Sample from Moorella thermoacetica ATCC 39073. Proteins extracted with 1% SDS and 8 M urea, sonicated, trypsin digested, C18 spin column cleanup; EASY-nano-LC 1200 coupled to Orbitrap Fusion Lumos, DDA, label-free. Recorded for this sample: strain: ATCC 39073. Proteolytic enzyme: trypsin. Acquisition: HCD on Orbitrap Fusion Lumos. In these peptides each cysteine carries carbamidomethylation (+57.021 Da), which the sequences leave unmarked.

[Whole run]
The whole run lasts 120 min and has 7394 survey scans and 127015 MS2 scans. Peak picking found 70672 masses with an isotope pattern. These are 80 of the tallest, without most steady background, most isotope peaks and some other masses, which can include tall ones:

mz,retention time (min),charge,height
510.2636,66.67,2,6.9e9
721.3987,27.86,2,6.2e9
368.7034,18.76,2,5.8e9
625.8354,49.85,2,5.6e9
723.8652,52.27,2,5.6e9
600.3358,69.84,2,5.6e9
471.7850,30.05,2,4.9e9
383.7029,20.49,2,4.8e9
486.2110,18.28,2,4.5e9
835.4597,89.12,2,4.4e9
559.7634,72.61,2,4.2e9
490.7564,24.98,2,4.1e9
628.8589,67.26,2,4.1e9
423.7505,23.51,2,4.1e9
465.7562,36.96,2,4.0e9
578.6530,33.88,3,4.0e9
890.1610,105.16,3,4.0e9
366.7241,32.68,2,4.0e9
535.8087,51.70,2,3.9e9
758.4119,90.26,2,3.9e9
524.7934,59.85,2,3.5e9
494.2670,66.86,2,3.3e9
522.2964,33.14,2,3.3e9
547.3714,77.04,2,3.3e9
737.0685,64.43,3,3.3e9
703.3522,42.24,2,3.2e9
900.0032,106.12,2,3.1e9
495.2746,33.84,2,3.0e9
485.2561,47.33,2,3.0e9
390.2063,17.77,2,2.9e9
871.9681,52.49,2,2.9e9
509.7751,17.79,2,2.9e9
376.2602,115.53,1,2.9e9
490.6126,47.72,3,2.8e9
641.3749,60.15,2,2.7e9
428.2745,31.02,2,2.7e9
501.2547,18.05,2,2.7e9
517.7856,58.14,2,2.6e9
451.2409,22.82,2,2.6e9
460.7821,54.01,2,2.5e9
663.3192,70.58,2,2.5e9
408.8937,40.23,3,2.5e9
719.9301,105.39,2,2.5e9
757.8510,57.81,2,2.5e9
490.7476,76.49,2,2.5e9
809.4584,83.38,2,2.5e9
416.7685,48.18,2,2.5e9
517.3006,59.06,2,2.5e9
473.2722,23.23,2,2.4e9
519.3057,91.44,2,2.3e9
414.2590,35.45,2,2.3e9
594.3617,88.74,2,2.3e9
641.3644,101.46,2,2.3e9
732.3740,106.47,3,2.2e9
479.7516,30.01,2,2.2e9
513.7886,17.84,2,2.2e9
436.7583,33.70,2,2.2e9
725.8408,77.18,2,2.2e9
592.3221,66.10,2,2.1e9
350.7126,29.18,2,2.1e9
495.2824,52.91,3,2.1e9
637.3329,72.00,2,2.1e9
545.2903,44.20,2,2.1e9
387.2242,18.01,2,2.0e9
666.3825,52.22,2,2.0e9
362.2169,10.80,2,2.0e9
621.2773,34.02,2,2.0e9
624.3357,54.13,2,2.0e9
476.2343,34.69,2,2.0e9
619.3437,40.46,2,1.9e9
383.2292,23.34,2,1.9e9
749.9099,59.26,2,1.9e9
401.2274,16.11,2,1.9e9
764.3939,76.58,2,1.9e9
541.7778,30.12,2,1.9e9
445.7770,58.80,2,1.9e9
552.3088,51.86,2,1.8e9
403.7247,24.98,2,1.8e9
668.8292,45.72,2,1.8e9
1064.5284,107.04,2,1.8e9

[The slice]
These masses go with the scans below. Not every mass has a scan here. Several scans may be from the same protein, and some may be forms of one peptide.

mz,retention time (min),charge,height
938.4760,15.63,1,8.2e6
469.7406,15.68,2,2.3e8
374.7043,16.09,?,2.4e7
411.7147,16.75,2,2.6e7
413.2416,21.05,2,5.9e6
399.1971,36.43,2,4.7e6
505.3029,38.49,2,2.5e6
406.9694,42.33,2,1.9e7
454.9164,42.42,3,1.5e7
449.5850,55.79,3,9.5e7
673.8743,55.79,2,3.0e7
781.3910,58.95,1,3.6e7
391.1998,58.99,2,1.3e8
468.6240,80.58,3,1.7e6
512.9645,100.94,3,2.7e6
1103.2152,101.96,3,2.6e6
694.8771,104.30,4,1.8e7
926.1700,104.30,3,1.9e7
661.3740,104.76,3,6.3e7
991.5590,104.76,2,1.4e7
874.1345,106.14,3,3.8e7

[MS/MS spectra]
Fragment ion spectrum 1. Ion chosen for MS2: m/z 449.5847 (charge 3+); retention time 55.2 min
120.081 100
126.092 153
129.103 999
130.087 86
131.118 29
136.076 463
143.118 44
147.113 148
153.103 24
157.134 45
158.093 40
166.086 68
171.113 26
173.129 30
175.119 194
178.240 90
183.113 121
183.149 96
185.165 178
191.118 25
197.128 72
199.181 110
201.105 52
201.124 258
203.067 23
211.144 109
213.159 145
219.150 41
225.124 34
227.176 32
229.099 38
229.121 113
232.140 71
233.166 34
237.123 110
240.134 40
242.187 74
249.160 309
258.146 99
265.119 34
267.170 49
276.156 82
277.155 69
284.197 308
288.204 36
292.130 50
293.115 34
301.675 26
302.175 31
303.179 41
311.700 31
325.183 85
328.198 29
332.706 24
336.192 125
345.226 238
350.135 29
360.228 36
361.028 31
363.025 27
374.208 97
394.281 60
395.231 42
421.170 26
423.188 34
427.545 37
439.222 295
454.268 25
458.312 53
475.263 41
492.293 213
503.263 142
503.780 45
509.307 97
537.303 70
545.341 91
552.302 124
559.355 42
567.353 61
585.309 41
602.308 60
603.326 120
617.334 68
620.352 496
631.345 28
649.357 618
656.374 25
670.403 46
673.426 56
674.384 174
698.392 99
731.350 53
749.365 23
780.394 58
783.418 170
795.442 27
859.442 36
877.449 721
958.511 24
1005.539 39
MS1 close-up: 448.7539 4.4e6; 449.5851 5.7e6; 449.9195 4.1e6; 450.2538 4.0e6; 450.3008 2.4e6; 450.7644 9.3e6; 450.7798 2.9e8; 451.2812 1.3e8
Assignments: y1-H2O (129.103), y1-NH3 (130.087), immonium Y (136.076), y1 (147.113), a2 (201.124), b2 (229.121), y2-H2O (258.146), y2 (276.156), y5^2 (325.183), int(PLY) (374.208), y3 (439.222), int(DLKP) (454.268), y4 (552.302), b5 (567.353), y10^2 (617.334), y5-H2O (631.345), y5 (649.357), b6 (698.392), y6 (780.394), b7 (795.442), y7-H2O (859.442), y7 (877.449), y8 (1005.539)
Rank 1: LDLKPMPLYEK (almost certain)
From: M18 family aminopeptidase (Moth_0123, Q2RM77)
Another precursor seems to contribute: LYQFGIR, 2+, precursor 448.75. Ions: y1 (175.119), b2 (277.155), y2 (288.204), y3 (345.226), y4 (492.293), y5 (620.352), y6 (783.418)

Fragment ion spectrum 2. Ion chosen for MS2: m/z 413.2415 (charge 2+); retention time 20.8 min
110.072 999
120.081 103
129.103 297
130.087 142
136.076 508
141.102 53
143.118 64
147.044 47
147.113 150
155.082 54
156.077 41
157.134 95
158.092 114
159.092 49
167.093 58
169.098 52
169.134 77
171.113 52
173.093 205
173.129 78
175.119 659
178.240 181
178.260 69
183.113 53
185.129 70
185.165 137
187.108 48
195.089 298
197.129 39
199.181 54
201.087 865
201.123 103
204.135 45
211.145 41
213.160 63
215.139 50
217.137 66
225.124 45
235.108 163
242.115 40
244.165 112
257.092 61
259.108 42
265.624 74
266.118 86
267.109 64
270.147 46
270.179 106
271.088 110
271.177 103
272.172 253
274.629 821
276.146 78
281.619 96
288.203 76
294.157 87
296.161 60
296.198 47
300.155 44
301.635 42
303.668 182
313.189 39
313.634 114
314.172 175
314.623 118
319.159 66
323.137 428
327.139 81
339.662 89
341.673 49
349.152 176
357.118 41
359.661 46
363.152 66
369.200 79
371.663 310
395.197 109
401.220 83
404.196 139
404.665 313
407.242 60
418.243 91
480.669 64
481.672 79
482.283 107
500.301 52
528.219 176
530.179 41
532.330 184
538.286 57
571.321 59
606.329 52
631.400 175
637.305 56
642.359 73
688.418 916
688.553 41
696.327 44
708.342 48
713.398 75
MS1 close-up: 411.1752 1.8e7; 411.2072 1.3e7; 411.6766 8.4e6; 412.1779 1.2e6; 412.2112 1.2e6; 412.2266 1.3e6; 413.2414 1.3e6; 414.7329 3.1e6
Assignments: immonium H (110.072), y1-NH3 (158.092), a2 (167.093), y1 (175.119), b2 (195.089), y2-NH3 (271.177), b3-H2O (276.146), y2 (288.203), b3 (294.157), b4 (407.242), y4 (532.330), b5 (538.286), y5 (631.400), y6 (688.418)
Rank 1: HGVIMLR (almost certain)
From: M18 family aminopeptidase (Moth_0123, Q2RM77)

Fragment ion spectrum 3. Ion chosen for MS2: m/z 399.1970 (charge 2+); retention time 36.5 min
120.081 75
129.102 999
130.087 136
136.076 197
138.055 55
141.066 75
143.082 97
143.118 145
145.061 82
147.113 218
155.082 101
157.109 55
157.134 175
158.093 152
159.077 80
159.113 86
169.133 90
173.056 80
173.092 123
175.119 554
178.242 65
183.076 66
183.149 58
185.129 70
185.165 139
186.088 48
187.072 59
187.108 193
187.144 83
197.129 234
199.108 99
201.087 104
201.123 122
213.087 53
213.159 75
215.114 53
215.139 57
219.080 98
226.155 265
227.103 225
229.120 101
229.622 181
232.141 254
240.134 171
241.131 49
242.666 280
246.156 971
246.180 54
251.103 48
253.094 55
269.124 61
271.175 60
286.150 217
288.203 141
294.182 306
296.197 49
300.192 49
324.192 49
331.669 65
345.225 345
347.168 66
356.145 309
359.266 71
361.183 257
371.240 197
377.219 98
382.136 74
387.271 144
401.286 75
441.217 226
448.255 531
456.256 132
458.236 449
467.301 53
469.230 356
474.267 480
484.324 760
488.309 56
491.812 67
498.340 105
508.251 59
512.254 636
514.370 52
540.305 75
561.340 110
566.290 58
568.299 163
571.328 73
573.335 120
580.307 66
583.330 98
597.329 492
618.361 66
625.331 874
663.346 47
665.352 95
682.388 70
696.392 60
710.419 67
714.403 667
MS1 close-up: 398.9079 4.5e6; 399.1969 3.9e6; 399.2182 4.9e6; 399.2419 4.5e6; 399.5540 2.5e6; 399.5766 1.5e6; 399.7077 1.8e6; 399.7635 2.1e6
Assignments: immonium F (120.081), y1-H2O (129.102), y1-NH3 (130.087), a2 (145.061), y1 (147.113), b2 (173.056), y2 (294.182), y3-CH4SO (377.219), y3 (441.217), y4-CH4SO (448.255), y4 (512.254), y5-CH4SO (561.340), y6-CH4SO (618.361)
Rank 1: DGLAM(ox)FK (highly likely)
From: M18 family aminopeptidase (Moth_0123, Q2RM77)

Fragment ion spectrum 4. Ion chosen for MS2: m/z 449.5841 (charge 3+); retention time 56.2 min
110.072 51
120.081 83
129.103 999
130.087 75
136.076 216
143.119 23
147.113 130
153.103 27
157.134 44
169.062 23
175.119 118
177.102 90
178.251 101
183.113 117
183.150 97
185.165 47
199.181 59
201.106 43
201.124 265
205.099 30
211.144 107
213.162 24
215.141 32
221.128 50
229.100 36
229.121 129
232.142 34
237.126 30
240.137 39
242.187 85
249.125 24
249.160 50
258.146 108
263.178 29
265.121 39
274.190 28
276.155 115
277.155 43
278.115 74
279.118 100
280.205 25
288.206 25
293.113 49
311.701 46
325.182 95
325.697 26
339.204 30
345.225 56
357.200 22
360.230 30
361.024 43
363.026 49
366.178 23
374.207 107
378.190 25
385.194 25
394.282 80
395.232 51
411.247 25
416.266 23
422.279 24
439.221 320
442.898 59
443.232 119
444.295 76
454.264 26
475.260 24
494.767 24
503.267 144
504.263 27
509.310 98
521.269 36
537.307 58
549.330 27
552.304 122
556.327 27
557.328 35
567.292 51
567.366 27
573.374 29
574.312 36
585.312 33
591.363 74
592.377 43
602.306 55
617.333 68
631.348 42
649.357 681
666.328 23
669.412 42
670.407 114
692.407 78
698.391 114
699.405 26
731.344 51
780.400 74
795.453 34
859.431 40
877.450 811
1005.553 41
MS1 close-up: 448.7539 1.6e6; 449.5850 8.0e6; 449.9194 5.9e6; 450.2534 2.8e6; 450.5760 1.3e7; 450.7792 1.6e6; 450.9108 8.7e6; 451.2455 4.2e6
The same precursor as scan 1. Shared peaks include scan 1's y3, y4, y5, y5^2, y6, y7, y8 and y10^2.
Assignments: y1-H2O (129.103), y1-NH3 (130.087), immonium Y (136.076), y1 (147.113), int(PL-CO) (183.150), int(PM-CO) (201.106), a2 (201.124), int(PL) (211.144), int(PM) (229.100), b2 (229.121), int(LK) (242.187), int(LY-CO) (249.160), y2-H2O (258.146), int(YE-CO) (265.121), y2 (276.155), int(LY) (277.155), int(YE) (293.113), y5^2 (325.182), int(PLY) (374.207), y3 (439.221), int(DLKP) (454.264), y8-NH3^2 (494.767), y4 (552.304), int(PMPLY) (602.306), y10^2 (617.333), y5-H2O (631.348), y5 (649.357), b6 (698.391), int(PMPLYE) (731.344), y6 (780.400), b7 (795.453), y7-H2O (859.431), y7 (877.450), y8 (1005.553)
Rank 1: LDLKPMPLYEK (almost certain)
From: M18 family aminopeptidase (Moth_0123, Q2RM77)

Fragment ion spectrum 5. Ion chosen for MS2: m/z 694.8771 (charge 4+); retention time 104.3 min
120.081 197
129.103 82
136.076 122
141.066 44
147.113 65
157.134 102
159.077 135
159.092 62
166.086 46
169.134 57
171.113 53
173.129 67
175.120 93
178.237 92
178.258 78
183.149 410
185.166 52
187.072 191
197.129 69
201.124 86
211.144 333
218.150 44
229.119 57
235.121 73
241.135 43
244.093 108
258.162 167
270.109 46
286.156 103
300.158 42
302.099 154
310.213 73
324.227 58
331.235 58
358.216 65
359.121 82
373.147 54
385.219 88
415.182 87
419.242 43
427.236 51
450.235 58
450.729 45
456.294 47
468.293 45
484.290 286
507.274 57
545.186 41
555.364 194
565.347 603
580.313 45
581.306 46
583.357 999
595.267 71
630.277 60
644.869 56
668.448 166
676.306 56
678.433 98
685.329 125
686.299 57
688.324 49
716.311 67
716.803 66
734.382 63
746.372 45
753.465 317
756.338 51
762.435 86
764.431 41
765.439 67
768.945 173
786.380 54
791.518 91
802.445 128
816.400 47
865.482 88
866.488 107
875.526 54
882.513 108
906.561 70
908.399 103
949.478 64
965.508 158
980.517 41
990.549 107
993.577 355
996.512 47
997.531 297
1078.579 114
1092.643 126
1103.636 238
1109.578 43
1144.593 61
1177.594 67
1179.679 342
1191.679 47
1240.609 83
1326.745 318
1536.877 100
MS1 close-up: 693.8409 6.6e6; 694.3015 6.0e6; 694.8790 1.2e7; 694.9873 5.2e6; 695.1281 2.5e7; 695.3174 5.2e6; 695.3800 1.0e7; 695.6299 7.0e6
Assignments: immonium F (120.081), y1-H2O (129.103), y1 (147.113), int(GE-CO) (159.077), int(IG) (171.113), int(PI-CO) (183.149), int(GE) (187.072), y2-NH3 (201.124), int(PI) (211.144), y2 (218.150), int(VE) (229.119), int(PH) (235.121), int(DAG) (244.093), int(GDP) (270.109), int(IGE) (300.158), int(GED) (302.099), int(LLP) (324.227), y3 (331.235), int(PIF) (358.216), int(DAGD) (359.121), b3 (385.219), int(IGED) (415.182), int(PHLA) (419.242), a4 (456.294), y4 (468.293), b4 (484.290), a5 (555.364), y5 (565.347), b5 (583.357), y6 (678.433), b7 (753.465), y14^2 (768.945), y7 (791.518), b8-NH3 (865.482), b8 (882.513), b9-NH3 (980.517), y9 (993.577), b9 (997.531), y10 (1092.643), y11 (1179.679), b12 (1240.609), y12 (1326.745), y14 (1536.877)
Rank 1: RVEVVIGEDAGDPIFSVSDLLPHLAK (almost certain)
From: M18 family aminopeptidase (Moth_0123, Q2RM77)

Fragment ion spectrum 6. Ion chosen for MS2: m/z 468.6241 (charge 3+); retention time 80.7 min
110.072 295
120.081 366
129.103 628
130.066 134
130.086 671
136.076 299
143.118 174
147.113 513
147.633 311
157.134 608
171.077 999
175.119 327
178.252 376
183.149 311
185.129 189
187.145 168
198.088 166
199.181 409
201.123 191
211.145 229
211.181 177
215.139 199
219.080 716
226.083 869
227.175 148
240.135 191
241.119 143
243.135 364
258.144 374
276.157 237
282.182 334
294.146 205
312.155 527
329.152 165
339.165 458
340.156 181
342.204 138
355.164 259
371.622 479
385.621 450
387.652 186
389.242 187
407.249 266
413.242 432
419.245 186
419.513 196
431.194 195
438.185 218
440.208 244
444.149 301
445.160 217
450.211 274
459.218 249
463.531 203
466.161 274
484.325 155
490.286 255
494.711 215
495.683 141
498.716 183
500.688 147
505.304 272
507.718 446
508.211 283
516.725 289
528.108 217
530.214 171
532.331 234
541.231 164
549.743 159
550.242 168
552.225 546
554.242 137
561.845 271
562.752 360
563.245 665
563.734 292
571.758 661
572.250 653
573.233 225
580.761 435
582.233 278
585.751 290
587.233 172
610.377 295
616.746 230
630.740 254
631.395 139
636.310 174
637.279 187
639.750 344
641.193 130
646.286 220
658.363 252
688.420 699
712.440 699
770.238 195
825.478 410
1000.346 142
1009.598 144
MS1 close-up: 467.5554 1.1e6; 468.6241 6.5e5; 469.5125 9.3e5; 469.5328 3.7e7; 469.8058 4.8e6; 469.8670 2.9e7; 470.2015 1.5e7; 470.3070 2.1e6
Against scan 2, the neutral mass is about 578.38 Da heavier. The peaks in common include scan 2's y1, y4, y5 and y6.
Assignments: immonium H (110.072), a2 (157.134), y1 (175.119), b2 (185.129), b3 (282.182), y11^3 (407.249), y7^2 (413.242), y3 (419.245), y9^2 (505.304), y4 (532.331), y10^2 (561.845), y11^2 (610.377), y5 (631.395), y6 (688.420), y7 (825.478), y9 (1009.598)
Rank 1: ALPLALHGVIMLR (almost certain)
From: M18 family aminopeptidase (Moth_0123, Q2RM77)

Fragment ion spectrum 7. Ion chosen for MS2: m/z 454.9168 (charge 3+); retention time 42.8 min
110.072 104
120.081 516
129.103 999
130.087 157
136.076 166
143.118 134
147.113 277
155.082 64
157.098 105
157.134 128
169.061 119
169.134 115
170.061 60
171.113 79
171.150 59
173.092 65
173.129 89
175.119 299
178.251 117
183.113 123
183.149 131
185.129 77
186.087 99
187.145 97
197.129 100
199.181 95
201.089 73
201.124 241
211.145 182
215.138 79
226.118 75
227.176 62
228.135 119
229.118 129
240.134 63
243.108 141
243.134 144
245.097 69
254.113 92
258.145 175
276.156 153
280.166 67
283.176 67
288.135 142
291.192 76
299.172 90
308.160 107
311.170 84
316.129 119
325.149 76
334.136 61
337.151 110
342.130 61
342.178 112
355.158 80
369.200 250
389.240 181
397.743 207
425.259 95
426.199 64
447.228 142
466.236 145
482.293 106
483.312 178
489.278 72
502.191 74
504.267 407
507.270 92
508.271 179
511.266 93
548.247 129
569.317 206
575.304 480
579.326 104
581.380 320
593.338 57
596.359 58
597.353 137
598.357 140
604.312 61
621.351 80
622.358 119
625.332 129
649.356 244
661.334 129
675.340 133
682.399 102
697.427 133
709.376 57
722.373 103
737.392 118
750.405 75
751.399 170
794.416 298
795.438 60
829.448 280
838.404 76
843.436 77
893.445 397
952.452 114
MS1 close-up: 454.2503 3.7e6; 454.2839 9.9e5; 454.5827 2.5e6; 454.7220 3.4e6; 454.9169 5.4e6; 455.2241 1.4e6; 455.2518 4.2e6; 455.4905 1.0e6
Against scan 1, this peptide measures about 16.00 Da heavier. Shared peaks include that scan's b2, y1, y2 and y5. Moved by the same mass, divided by the ion's charge: scan 1's y7 to 893.445, y10^2 to 625.332.
Assignments: y1-H2O (129.103), y1-NH3 (130.087), immonium Y (136.076), y1 (147.113), a2 (201.124), b2 (229.118), y2-H2O (258.145), y2 (276.156), y7^2 (447.228), y8^2 (511.266), y10^2 (625.332), y5 (649.356), b7-NH3 (794.416), y7-CH4SO (829.448), y7 (893.445)
Rank 1: LDLKPM(ox)PLYEK (almost certain)
From: M18 family aminopeptidase (Moth_0123, Q2RM77)

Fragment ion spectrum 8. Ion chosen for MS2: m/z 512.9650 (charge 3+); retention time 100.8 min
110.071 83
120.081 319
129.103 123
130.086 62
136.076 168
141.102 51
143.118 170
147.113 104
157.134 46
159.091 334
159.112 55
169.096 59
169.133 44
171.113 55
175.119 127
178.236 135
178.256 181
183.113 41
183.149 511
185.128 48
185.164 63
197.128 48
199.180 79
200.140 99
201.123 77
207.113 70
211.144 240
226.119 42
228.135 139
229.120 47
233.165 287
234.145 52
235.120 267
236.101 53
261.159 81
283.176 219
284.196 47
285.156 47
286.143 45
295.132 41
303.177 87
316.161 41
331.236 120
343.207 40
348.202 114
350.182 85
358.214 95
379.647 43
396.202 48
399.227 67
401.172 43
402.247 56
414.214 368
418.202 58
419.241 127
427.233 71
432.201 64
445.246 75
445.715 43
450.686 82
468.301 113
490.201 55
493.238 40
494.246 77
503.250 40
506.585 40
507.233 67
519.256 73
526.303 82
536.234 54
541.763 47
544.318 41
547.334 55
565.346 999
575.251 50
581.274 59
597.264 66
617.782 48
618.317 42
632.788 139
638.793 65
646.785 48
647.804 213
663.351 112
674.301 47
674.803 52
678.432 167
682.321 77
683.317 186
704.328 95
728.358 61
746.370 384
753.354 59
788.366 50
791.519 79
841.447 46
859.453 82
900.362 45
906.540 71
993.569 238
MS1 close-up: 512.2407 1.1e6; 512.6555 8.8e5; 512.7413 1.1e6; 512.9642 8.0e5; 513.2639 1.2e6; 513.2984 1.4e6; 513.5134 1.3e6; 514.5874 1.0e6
Against scan 5, the neutral mass is about 1239.61 Da lighter. The peaks in common include that scan's y1, y3, y4, y5, y6, y7 and y9.
Assignments: immonium H (110.071), immonium F (120.081), y1-H2O (129.103), y1-NH3 (130.086), y1 (147.113), a2 (183.149), y2-H2O (200.140), y2-NH3 (201.123), b2 (211.144), y5^2 (283.176), y3 (331.236), int(LPH) (348.202), b3 (358.214), int(PHLA) (419.241), b4-H2O (427.233), b4 (445.246), y4 (468.301), b5-H2O (526.303), b5 (544.318), y5 (565.346), y6 (678.432), b7-H2O (728.358), b7 (746.370), y7 (791.519), b8-H2O (841.447), b8 (859.453), y8 (906.540), y9 (993.569)
Rank 1: PIFSVSDLLPHLAK (almost certain)
From: M18 family aminopeptidase (Moth_0123, Q2RM77)

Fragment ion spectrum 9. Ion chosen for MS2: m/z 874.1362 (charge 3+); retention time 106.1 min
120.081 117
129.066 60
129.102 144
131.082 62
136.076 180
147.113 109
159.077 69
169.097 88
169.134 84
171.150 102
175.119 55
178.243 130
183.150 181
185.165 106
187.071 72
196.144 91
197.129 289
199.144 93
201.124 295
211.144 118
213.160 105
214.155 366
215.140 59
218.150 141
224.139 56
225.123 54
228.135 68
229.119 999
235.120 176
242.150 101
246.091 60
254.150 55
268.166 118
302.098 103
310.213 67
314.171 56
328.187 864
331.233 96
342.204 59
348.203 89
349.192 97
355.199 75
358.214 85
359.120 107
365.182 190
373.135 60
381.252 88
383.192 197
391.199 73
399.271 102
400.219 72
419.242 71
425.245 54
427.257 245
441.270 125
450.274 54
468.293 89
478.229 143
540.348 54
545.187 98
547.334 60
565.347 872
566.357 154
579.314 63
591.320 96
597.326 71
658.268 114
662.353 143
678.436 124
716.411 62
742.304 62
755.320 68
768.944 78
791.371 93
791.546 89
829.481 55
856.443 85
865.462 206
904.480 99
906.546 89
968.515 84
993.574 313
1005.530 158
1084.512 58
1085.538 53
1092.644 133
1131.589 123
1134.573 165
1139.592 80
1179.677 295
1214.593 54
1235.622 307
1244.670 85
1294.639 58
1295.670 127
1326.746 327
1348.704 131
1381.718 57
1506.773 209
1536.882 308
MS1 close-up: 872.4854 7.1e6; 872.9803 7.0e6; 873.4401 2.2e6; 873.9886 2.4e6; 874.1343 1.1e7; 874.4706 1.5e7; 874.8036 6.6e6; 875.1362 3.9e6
Against scan 5, this peptide measures about 156.09 Da lighter. The peaks in common include that scan's y5, y6, y9, y10, y11, y12, y14 and y14^2. Shifted by that mass: scan 5's b3 to 229.119 (b2 here), b5 to 427.257 (b4 here), b12 to 1084.512 (b11 here).
Assignments: immonium F (120.081), int(AG) (129.066), y1-H2O (129.102), y1 (147.113), int(GE-CO) (159.077), int(VV-CO) (171.150), int(PI-CO) (183.150), int(VI-CO) (185.165), int(GE) (187.071), int(VV) (199.144), a2 (201.124), int(PI) (211.144), int(VI) (213.160), y2 (218.150), b2 (229.119), int(PH) (235.120), int(GED) (302.098), b3 (328.187), y3 (331.233), int(DLL) (342.204), int(LPH) (348.203), int(PIF) (358.214), int(DAGD) (359.120), int(GEDA) (373.135), int(GDPI) (383.192), int(PHLA) (419.242), b4 (427.257), int(EVVI) (441.270), y4 (468.293), y5 (565.347), y6 (678.436), y14^2 (768.944), y8 (906.546), y9 (993.574), b11 (1084.512), y10 (1092.644), y11 (1179.677), y12 (1326.746), y14 (1536.882)
Rank 1: VEVVIGEDAGDPIFSVSDLLPHLAK (almost certain)
From: M18 family aminopeptidase (Moth_0123, Q2RM77)

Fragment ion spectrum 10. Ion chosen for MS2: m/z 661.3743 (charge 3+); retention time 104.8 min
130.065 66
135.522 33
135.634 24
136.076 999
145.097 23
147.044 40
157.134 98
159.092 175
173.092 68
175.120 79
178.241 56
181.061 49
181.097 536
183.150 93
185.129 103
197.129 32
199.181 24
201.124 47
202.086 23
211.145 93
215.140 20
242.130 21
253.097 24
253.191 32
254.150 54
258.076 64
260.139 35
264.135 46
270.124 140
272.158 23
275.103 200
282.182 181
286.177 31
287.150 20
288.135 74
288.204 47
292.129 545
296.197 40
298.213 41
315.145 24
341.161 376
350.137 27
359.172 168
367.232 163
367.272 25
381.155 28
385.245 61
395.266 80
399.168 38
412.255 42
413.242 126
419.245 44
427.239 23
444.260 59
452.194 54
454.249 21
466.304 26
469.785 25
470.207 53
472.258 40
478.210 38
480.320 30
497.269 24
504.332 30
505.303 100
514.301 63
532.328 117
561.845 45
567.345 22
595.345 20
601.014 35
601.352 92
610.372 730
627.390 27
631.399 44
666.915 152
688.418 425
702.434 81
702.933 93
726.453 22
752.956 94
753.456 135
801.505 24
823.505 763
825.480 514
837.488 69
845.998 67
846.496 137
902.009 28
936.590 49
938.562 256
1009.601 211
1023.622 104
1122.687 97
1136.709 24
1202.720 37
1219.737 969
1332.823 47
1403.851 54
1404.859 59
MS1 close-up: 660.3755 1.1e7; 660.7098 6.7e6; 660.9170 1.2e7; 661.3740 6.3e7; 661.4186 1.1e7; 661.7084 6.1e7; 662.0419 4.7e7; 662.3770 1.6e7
Against scan 6, this peptide measures about 578.25 Da heavier. Shared peaks include scan 6's y5, y6, y7, y7^2, y9, y9^2, y10^2 and y11^2.
Assignments: immonium Y (136.076), int(TA-CO) (145.097), int(AL-CO) (157.134), immonium W (159.092), int(TA) (173.092), y1 (175.120), int(LP-CO) (183.150), int(AL) (185.129), int(LP) (211.145), int(WT-CO) (260.139), a2 (264.135), int(WT-H2O) (270.124), b2-NH3 (275.103), int(ALP) (282.182), int(TAL) (286.177), int(QW-CO) (287.150), int(WT) (288.135), y2 (288.204), b2 (292.129), int(LAL) (298.213), int(QW) (315.145), int(WTA-H2O) (341.161), int(WTA) (359.172), int(ALPL) (395.266), y7^2 (413.242), y3 (419.245), y8^2 (469.785), int(WTAL) (472.258), b3 (478.210), y9^2 (505.303), y4 (532.328), y10^2 (561.845), y11^2 (610.372), y5 (631.399), y12^2 (666.915), y6 (688.418), y13^2 (702.434), y13^2 13C (702.933), y14^2 (752.956), y14^2 13C (753.456), y7 (825.480), y15-NH3^2 (837.488), y15^2 (845.998), y8 (938.562), y9 (1009.601), y10 (1122.687), y11-NH3 (1202.720), y11 (1219.737), y12 (1332.823), y13 (1403.851), y13 13C (1404.859)
Rank 1: YQWTALPLALHGVIMLR (almost certain)
From: M18 family aminopeptidase (Moth_0123, Q2RM77)

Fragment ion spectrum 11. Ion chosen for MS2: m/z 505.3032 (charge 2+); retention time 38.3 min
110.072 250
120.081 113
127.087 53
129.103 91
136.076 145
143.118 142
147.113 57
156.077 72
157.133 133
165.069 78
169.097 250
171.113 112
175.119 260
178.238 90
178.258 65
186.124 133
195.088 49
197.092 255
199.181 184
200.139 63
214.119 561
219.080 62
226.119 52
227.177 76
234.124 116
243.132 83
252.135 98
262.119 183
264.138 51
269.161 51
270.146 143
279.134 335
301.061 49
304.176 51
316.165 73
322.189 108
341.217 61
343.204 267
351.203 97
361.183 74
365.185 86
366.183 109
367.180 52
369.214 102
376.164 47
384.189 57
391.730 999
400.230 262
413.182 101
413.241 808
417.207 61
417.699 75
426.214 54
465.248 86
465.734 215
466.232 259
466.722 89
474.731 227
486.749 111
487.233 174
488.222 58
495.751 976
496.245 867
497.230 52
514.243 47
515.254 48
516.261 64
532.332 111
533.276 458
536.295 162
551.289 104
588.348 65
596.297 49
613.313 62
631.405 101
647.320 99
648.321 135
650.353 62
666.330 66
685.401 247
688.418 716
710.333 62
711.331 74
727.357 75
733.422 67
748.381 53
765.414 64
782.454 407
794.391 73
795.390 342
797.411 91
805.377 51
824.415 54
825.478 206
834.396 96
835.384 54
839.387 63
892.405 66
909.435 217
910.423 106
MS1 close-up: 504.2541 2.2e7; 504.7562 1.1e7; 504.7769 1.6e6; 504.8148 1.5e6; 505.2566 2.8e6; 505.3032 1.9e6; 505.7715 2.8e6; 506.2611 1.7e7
Relative to scan 2, the neutral mass is about 184.12 Da heavier. Shared peaks include scan 2's y1, y4, y5 and y6.
Assignments: immonium H (110.072), a2 (157.133), y1 (175.119), b3-H2O (304.176), b3 (322.189), y7^2 (413.241), y4 (532.332), y5 (631.405), y6 (688.418), y7 (825.478)
Rank 1: ALHGVIMLR (almost certain)
From: M18 family aminopeptidase (Moth_0123, Q2RM77)

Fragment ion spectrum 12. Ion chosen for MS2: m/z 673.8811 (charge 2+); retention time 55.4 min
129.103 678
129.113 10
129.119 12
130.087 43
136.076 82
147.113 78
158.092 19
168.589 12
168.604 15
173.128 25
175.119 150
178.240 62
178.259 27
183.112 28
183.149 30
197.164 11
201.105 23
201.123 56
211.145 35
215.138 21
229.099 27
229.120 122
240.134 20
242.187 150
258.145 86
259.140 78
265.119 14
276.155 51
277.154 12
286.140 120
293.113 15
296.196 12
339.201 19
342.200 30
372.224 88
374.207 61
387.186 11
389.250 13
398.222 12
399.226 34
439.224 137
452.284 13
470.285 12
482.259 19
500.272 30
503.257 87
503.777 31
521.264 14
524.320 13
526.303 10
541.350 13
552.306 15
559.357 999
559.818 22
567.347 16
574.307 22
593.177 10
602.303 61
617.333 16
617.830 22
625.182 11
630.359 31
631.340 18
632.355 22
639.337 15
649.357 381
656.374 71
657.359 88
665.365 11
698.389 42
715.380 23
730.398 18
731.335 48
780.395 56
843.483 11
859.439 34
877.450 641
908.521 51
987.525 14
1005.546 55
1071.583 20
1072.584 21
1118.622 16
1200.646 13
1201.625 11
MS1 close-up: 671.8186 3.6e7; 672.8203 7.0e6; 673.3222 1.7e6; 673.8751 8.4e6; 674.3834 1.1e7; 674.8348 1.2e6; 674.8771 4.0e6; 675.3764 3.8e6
The same neutral mass as scan 1, in a different charge state and at about the same time. Shared peaks include scan 1's y2, y3, y4, y5, y6, y7, y8 and y10^2.
Assignments: y1-H2O (129.103), y1-NH3 (130.087), immonium Y (136.076), y1 (147.113), a2 (201.123), b2 (229.120), y2-H2O (258.145), y2 (276.155), b3 (342.200), int(PLY) (374.207), b7^2 (398.222), y3 (439.224), b4-H2O (452.284), y4 (552.306), y9^2 (559.818), b5 (567.347), int(PMPLY) (602.303), y10^2 (617.333), y10^2 13C (617.830), y5-H2O (631.340), y5 (649.357), p-NH3^2 (665.365), b6 (698.389), y6 (780.395), y7-H2O (859.439), y7 (877.450), b8 (908.521), y8-H2O (987.525), y8 (1005.546), b9 (1071.583), b9 13C (1072.584), y9 (1118.622), b10 (1200.646)
Rank 1: LDLKPMPLYEK (highly likely)
From: M18 family aminopeptidase (Moth_0123, Q2RM77)

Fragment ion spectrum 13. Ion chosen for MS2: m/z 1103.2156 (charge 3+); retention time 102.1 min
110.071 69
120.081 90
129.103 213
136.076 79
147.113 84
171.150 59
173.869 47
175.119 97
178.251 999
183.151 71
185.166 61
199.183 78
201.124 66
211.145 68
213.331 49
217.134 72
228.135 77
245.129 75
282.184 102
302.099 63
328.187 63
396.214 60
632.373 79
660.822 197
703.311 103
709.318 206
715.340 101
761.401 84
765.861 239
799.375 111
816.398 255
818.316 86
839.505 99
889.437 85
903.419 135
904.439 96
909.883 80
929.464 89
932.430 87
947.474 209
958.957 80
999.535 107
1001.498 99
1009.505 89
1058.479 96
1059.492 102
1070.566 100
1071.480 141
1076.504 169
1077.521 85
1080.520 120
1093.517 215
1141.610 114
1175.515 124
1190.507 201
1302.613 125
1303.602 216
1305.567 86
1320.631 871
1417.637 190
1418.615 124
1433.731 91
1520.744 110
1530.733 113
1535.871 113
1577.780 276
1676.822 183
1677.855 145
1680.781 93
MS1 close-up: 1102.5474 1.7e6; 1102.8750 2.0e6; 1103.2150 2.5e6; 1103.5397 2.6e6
Assignments: immonium F (120.081), y1-H2O (129.103), y1 (147.113), int(LP-CO) (183.151), int(LS) (201.124), int(LP) (211.145), int(PF-CO) (217.134), int(LN) (228.135), int(PF) (245.129), y5 (632.373), y11^2 (660.822), b6 (703.311), b13^2 (709.318), y6 (761.401), b14^2 (765.861), b7-NH3 (799.375), b7 (816.398), b8 (903.419), y8-H2O (929.464), y8 (947.474), y9-H2O (1058.479), y9-NH3 (1059.492), y9 (1076.504), b11 (1190.507), y11-H2O (1302.613), b12 (1303.602), y11 (1320.631), b13 (1417.637), y12 (1433.731), y13 (1520.744), b14 (1530.733), y14 (1577.780), y15 (1676.822)
Rank 1: KNMEEALSGDDLNLVVGSLPFEGEEELKDK as its M+2 isotope (almost certain)
From: M18 family aminopeptidase (Moth_0123, Q2RM77)

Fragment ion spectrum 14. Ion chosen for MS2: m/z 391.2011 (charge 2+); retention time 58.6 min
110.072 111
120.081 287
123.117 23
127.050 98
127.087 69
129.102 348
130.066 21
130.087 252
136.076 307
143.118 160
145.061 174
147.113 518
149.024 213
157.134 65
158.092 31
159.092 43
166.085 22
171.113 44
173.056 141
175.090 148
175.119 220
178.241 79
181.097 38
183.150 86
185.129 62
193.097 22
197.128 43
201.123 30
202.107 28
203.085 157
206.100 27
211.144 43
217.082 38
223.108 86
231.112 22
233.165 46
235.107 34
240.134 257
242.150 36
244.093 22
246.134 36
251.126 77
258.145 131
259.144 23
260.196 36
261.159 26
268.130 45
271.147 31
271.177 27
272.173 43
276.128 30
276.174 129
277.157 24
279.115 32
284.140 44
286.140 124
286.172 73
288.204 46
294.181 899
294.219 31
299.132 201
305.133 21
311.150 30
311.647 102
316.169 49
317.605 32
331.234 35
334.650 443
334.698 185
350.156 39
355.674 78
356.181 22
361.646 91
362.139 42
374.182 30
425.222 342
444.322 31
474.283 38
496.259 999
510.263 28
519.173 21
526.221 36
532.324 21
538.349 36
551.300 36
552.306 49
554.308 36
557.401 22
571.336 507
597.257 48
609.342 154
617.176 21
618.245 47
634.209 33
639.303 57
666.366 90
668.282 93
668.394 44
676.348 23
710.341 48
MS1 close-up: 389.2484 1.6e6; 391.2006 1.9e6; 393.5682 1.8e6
Relative to scan 3, this peptide measures about 15.99 Da lighter. Shared peaks include scan 3's b2, y1 and y2. Shifted by that mass: that scan's y3 to 425.222, y4 to 496.259.
Assignments: immonium F (120.081), y1-H2O (129.102), y1-NH3 (130.087), a2 (145.061), y1 (147.113), b2 (173.056), int(GLA) (242.150), a3 (258.145), b3-H2O (268.130), y2-NH3 (277.157), b3 (286.140), y2 (294.181), int(LAM) (316.169), int(AMF) (350.156), y3 (425.222), y4 (496.259), y5 (609.342), y6 (666.366)
Rank 1: DGLAMFK (almost certain)
From: M18 family aminopeptidase (Moth_0123, Q2RM77)

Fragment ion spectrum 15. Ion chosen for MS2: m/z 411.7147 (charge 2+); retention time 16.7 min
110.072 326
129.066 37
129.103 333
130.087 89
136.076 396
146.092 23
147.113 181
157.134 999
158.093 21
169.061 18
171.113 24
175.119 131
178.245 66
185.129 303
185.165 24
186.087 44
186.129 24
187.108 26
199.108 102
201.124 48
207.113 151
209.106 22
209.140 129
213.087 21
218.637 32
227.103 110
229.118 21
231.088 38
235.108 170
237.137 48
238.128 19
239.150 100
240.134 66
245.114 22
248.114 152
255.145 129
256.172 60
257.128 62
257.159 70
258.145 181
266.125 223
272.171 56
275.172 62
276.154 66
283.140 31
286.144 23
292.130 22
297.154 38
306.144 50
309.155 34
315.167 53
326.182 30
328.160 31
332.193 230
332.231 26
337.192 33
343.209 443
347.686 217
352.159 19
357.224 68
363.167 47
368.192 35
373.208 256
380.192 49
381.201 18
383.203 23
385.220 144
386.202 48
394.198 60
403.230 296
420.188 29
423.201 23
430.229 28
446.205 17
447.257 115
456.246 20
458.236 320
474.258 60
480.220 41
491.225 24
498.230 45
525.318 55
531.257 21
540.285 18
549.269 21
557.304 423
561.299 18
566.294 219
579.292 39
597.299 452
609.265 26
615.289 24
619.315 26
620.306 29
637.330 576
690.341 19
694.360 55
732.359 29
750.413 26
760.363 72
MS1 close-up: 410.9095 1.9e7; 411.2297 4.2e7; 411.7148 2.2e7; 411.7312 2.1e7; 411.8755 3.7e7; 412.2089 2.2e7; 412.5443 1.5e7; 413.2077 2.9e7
Assignments: immonium H (110.072), b2 (129.066), y1-NH3 (158.093), y1 (175.119), a3 (238.128), b3-H2O (248.114), y2-NH3 (255.145), b3 (266.125), y2 (272.171), y3-NH3 (326.182), y3 (343.209), y6^2 (347.686), int(HVD) (352.159), y7^2 (383.203), int(AHVD) (423.201), y4 (458.236), b5 (480.220), y5 (557.304), y6 (694.360)
Rank 1: GAHVDAPR (almost certain)
From: M18 family aminopeptidase (Moth_0123, Q2RM77)

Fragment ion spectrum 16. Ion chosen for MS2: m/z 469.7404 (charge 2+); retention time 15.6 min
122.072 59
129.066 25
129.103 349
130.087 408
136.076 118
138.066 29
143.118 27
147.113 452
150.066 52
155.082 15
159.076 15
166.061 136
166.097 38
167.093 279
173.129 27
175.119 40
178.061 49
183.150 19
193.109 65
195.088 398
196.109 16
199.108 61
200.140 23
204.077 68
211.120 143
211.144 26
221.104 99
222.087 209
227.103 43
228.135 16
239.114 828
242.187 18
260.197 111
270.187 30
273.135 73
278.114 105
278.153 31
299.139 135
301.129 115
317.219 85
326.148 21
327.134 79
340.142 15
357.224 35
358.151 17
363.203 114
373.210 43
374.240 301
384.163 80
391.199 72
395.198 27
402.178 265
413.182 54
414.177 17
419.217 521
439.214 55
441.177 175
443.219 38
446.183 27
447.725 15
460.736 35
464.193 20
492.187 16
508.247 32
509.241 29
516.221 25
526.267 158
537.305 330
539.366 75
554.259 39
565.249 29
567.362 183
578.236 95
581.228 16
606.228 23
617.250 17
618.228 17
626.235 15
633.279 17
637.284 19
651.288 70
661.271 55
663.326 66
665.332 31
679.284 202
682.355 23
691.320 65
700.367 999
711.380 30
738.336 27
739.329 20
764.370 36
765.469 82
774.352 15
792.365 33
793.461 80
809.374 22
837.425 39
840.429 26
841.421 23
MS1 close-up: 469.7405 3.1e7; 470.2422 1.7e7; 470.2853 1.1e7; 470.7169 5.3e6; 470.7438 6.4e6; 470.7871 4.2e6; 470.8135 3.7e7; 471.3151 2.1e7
Assignments: y1-H2O (129.103), y1-NH3 (130.087), immonium Y (136.076), y1 (147.113), a2 (211.120), b2-H2O (221.104), int(GGI) (228.135), b2 (239.114), y2-H2O (242.187), y2 (260.197), int(HY-CO) (273.135), int(YGG) (278.114), int(YY-CO) (299.139), int(HY) (301.129), y3 (317.219), int(YY) (327.134), b6^2 (340.142), y4 (374.240), b3-H2O (384.163), int(YGGI) (391.199), b3 (402.178), y7^2 (419.217), int(YYGG) (441.177), p-H2O^2 (460.736), int(HYY) (464.193), y5 (537.305), a6 (651.288), b6-H2O (661.271), b6 (679.284), y6 (700.367), a7 (764.370), b7-H2O (774.352), b7 (792.365), y7 (837.425)
Rank 1: THYYGGIK (almost certain)
From: M18 family aminopeptidase (Moth_0123, Q2RM77)
Another precursor seems to contribute: SLRPLPEK, 2+, precursor 470.29. Ions: b3 (357.224), y3 (373.210), b5 (567.362), b7 (793.461)

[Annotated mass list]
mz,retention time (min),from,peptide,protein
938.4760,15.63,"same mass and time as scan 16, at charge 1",THYYGGIK,M18 family aminopeptidase (Q2RM77)
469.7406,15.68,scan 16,THYYGGIK,M18 family aminopeptidase (Q2RM77)
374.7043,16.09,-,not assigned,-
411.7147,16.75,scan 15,GAHVDAPR,M18 family aminopeptidase (Q2RM77)
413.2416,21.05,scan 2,HGVIMLR,M18 family aminopeptidase (Q2RM77)
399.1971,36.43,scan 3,DGLAM(ox)FK,M18 family aminopeptidase (Q2RM77)
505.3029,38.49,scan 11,ALHGVIMLR,M18 family aminopeptidase (Q2RM77)
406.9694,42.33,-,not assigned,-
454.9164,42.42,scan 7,LDLKPM(ox)PLYEK,M18 family aminopeptidase (Q2RM77)
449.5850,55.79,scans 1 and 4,LDLKPMPLYEK,M18 family aminopeptidase (Q2RM77)
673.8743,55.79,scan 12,LDLKPMPLYEK,M18 family aminopeptidase (Q2RM77)
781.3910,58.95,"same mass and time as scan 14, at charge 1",DGLAMFK,M18 family aminopeptidase (Q2RM77)
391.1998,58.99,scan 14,DGLAMFK,M18 family aminopeptidase (Q2RM77)
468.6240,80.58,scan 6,ALPLALHGVIMLR,M18 family aminopeptidase (Q2RM77)
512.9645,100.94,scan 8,PIFSVSDLLPHLAK,M18 family aminopeptidase (Q2RM77)
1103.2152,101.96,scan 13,KNMEEALSGDDLNLVVGSLPFEGEEELKDK as its M+2 isotope,M18 family aminopeptidase (Q2RM77)
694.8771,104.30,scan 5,RVEVVIGEDAGDPIFSVSDLLPHLAK,M18 family aminopeptidase (Q2RM77)
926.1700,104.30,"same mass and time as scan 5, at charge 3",RVEVVIGEDAGDPIFSVSDLLPHLAK,M18 family aminopeptidase (Q2RM77)
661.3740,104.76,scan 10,YQWTALPLALHGVIMLR,M18 family aminopeptidase (Q2RM77)
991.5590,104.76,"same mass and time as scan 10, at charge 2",YQWTALPLALHGVIMLR,M18 family aminopeptidase (Q2RM77)
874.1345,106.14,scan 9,VEVVIGEDAGDPIFSVSDLLPHLAK,M18 family aminopeptidase (Q2RM77)

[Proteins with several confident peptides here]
- Scans 1, 2, 3, 4, 5, 6, 7, 8, 9, 10, 11, 12, 13, 14, 15 and 16: 12 peptides of M18 family aminopeptidase (Moth_0123, Q2RM77). These scans cover residues 113-146, 148-164, 168-193 and 198-227 of its 476 residues.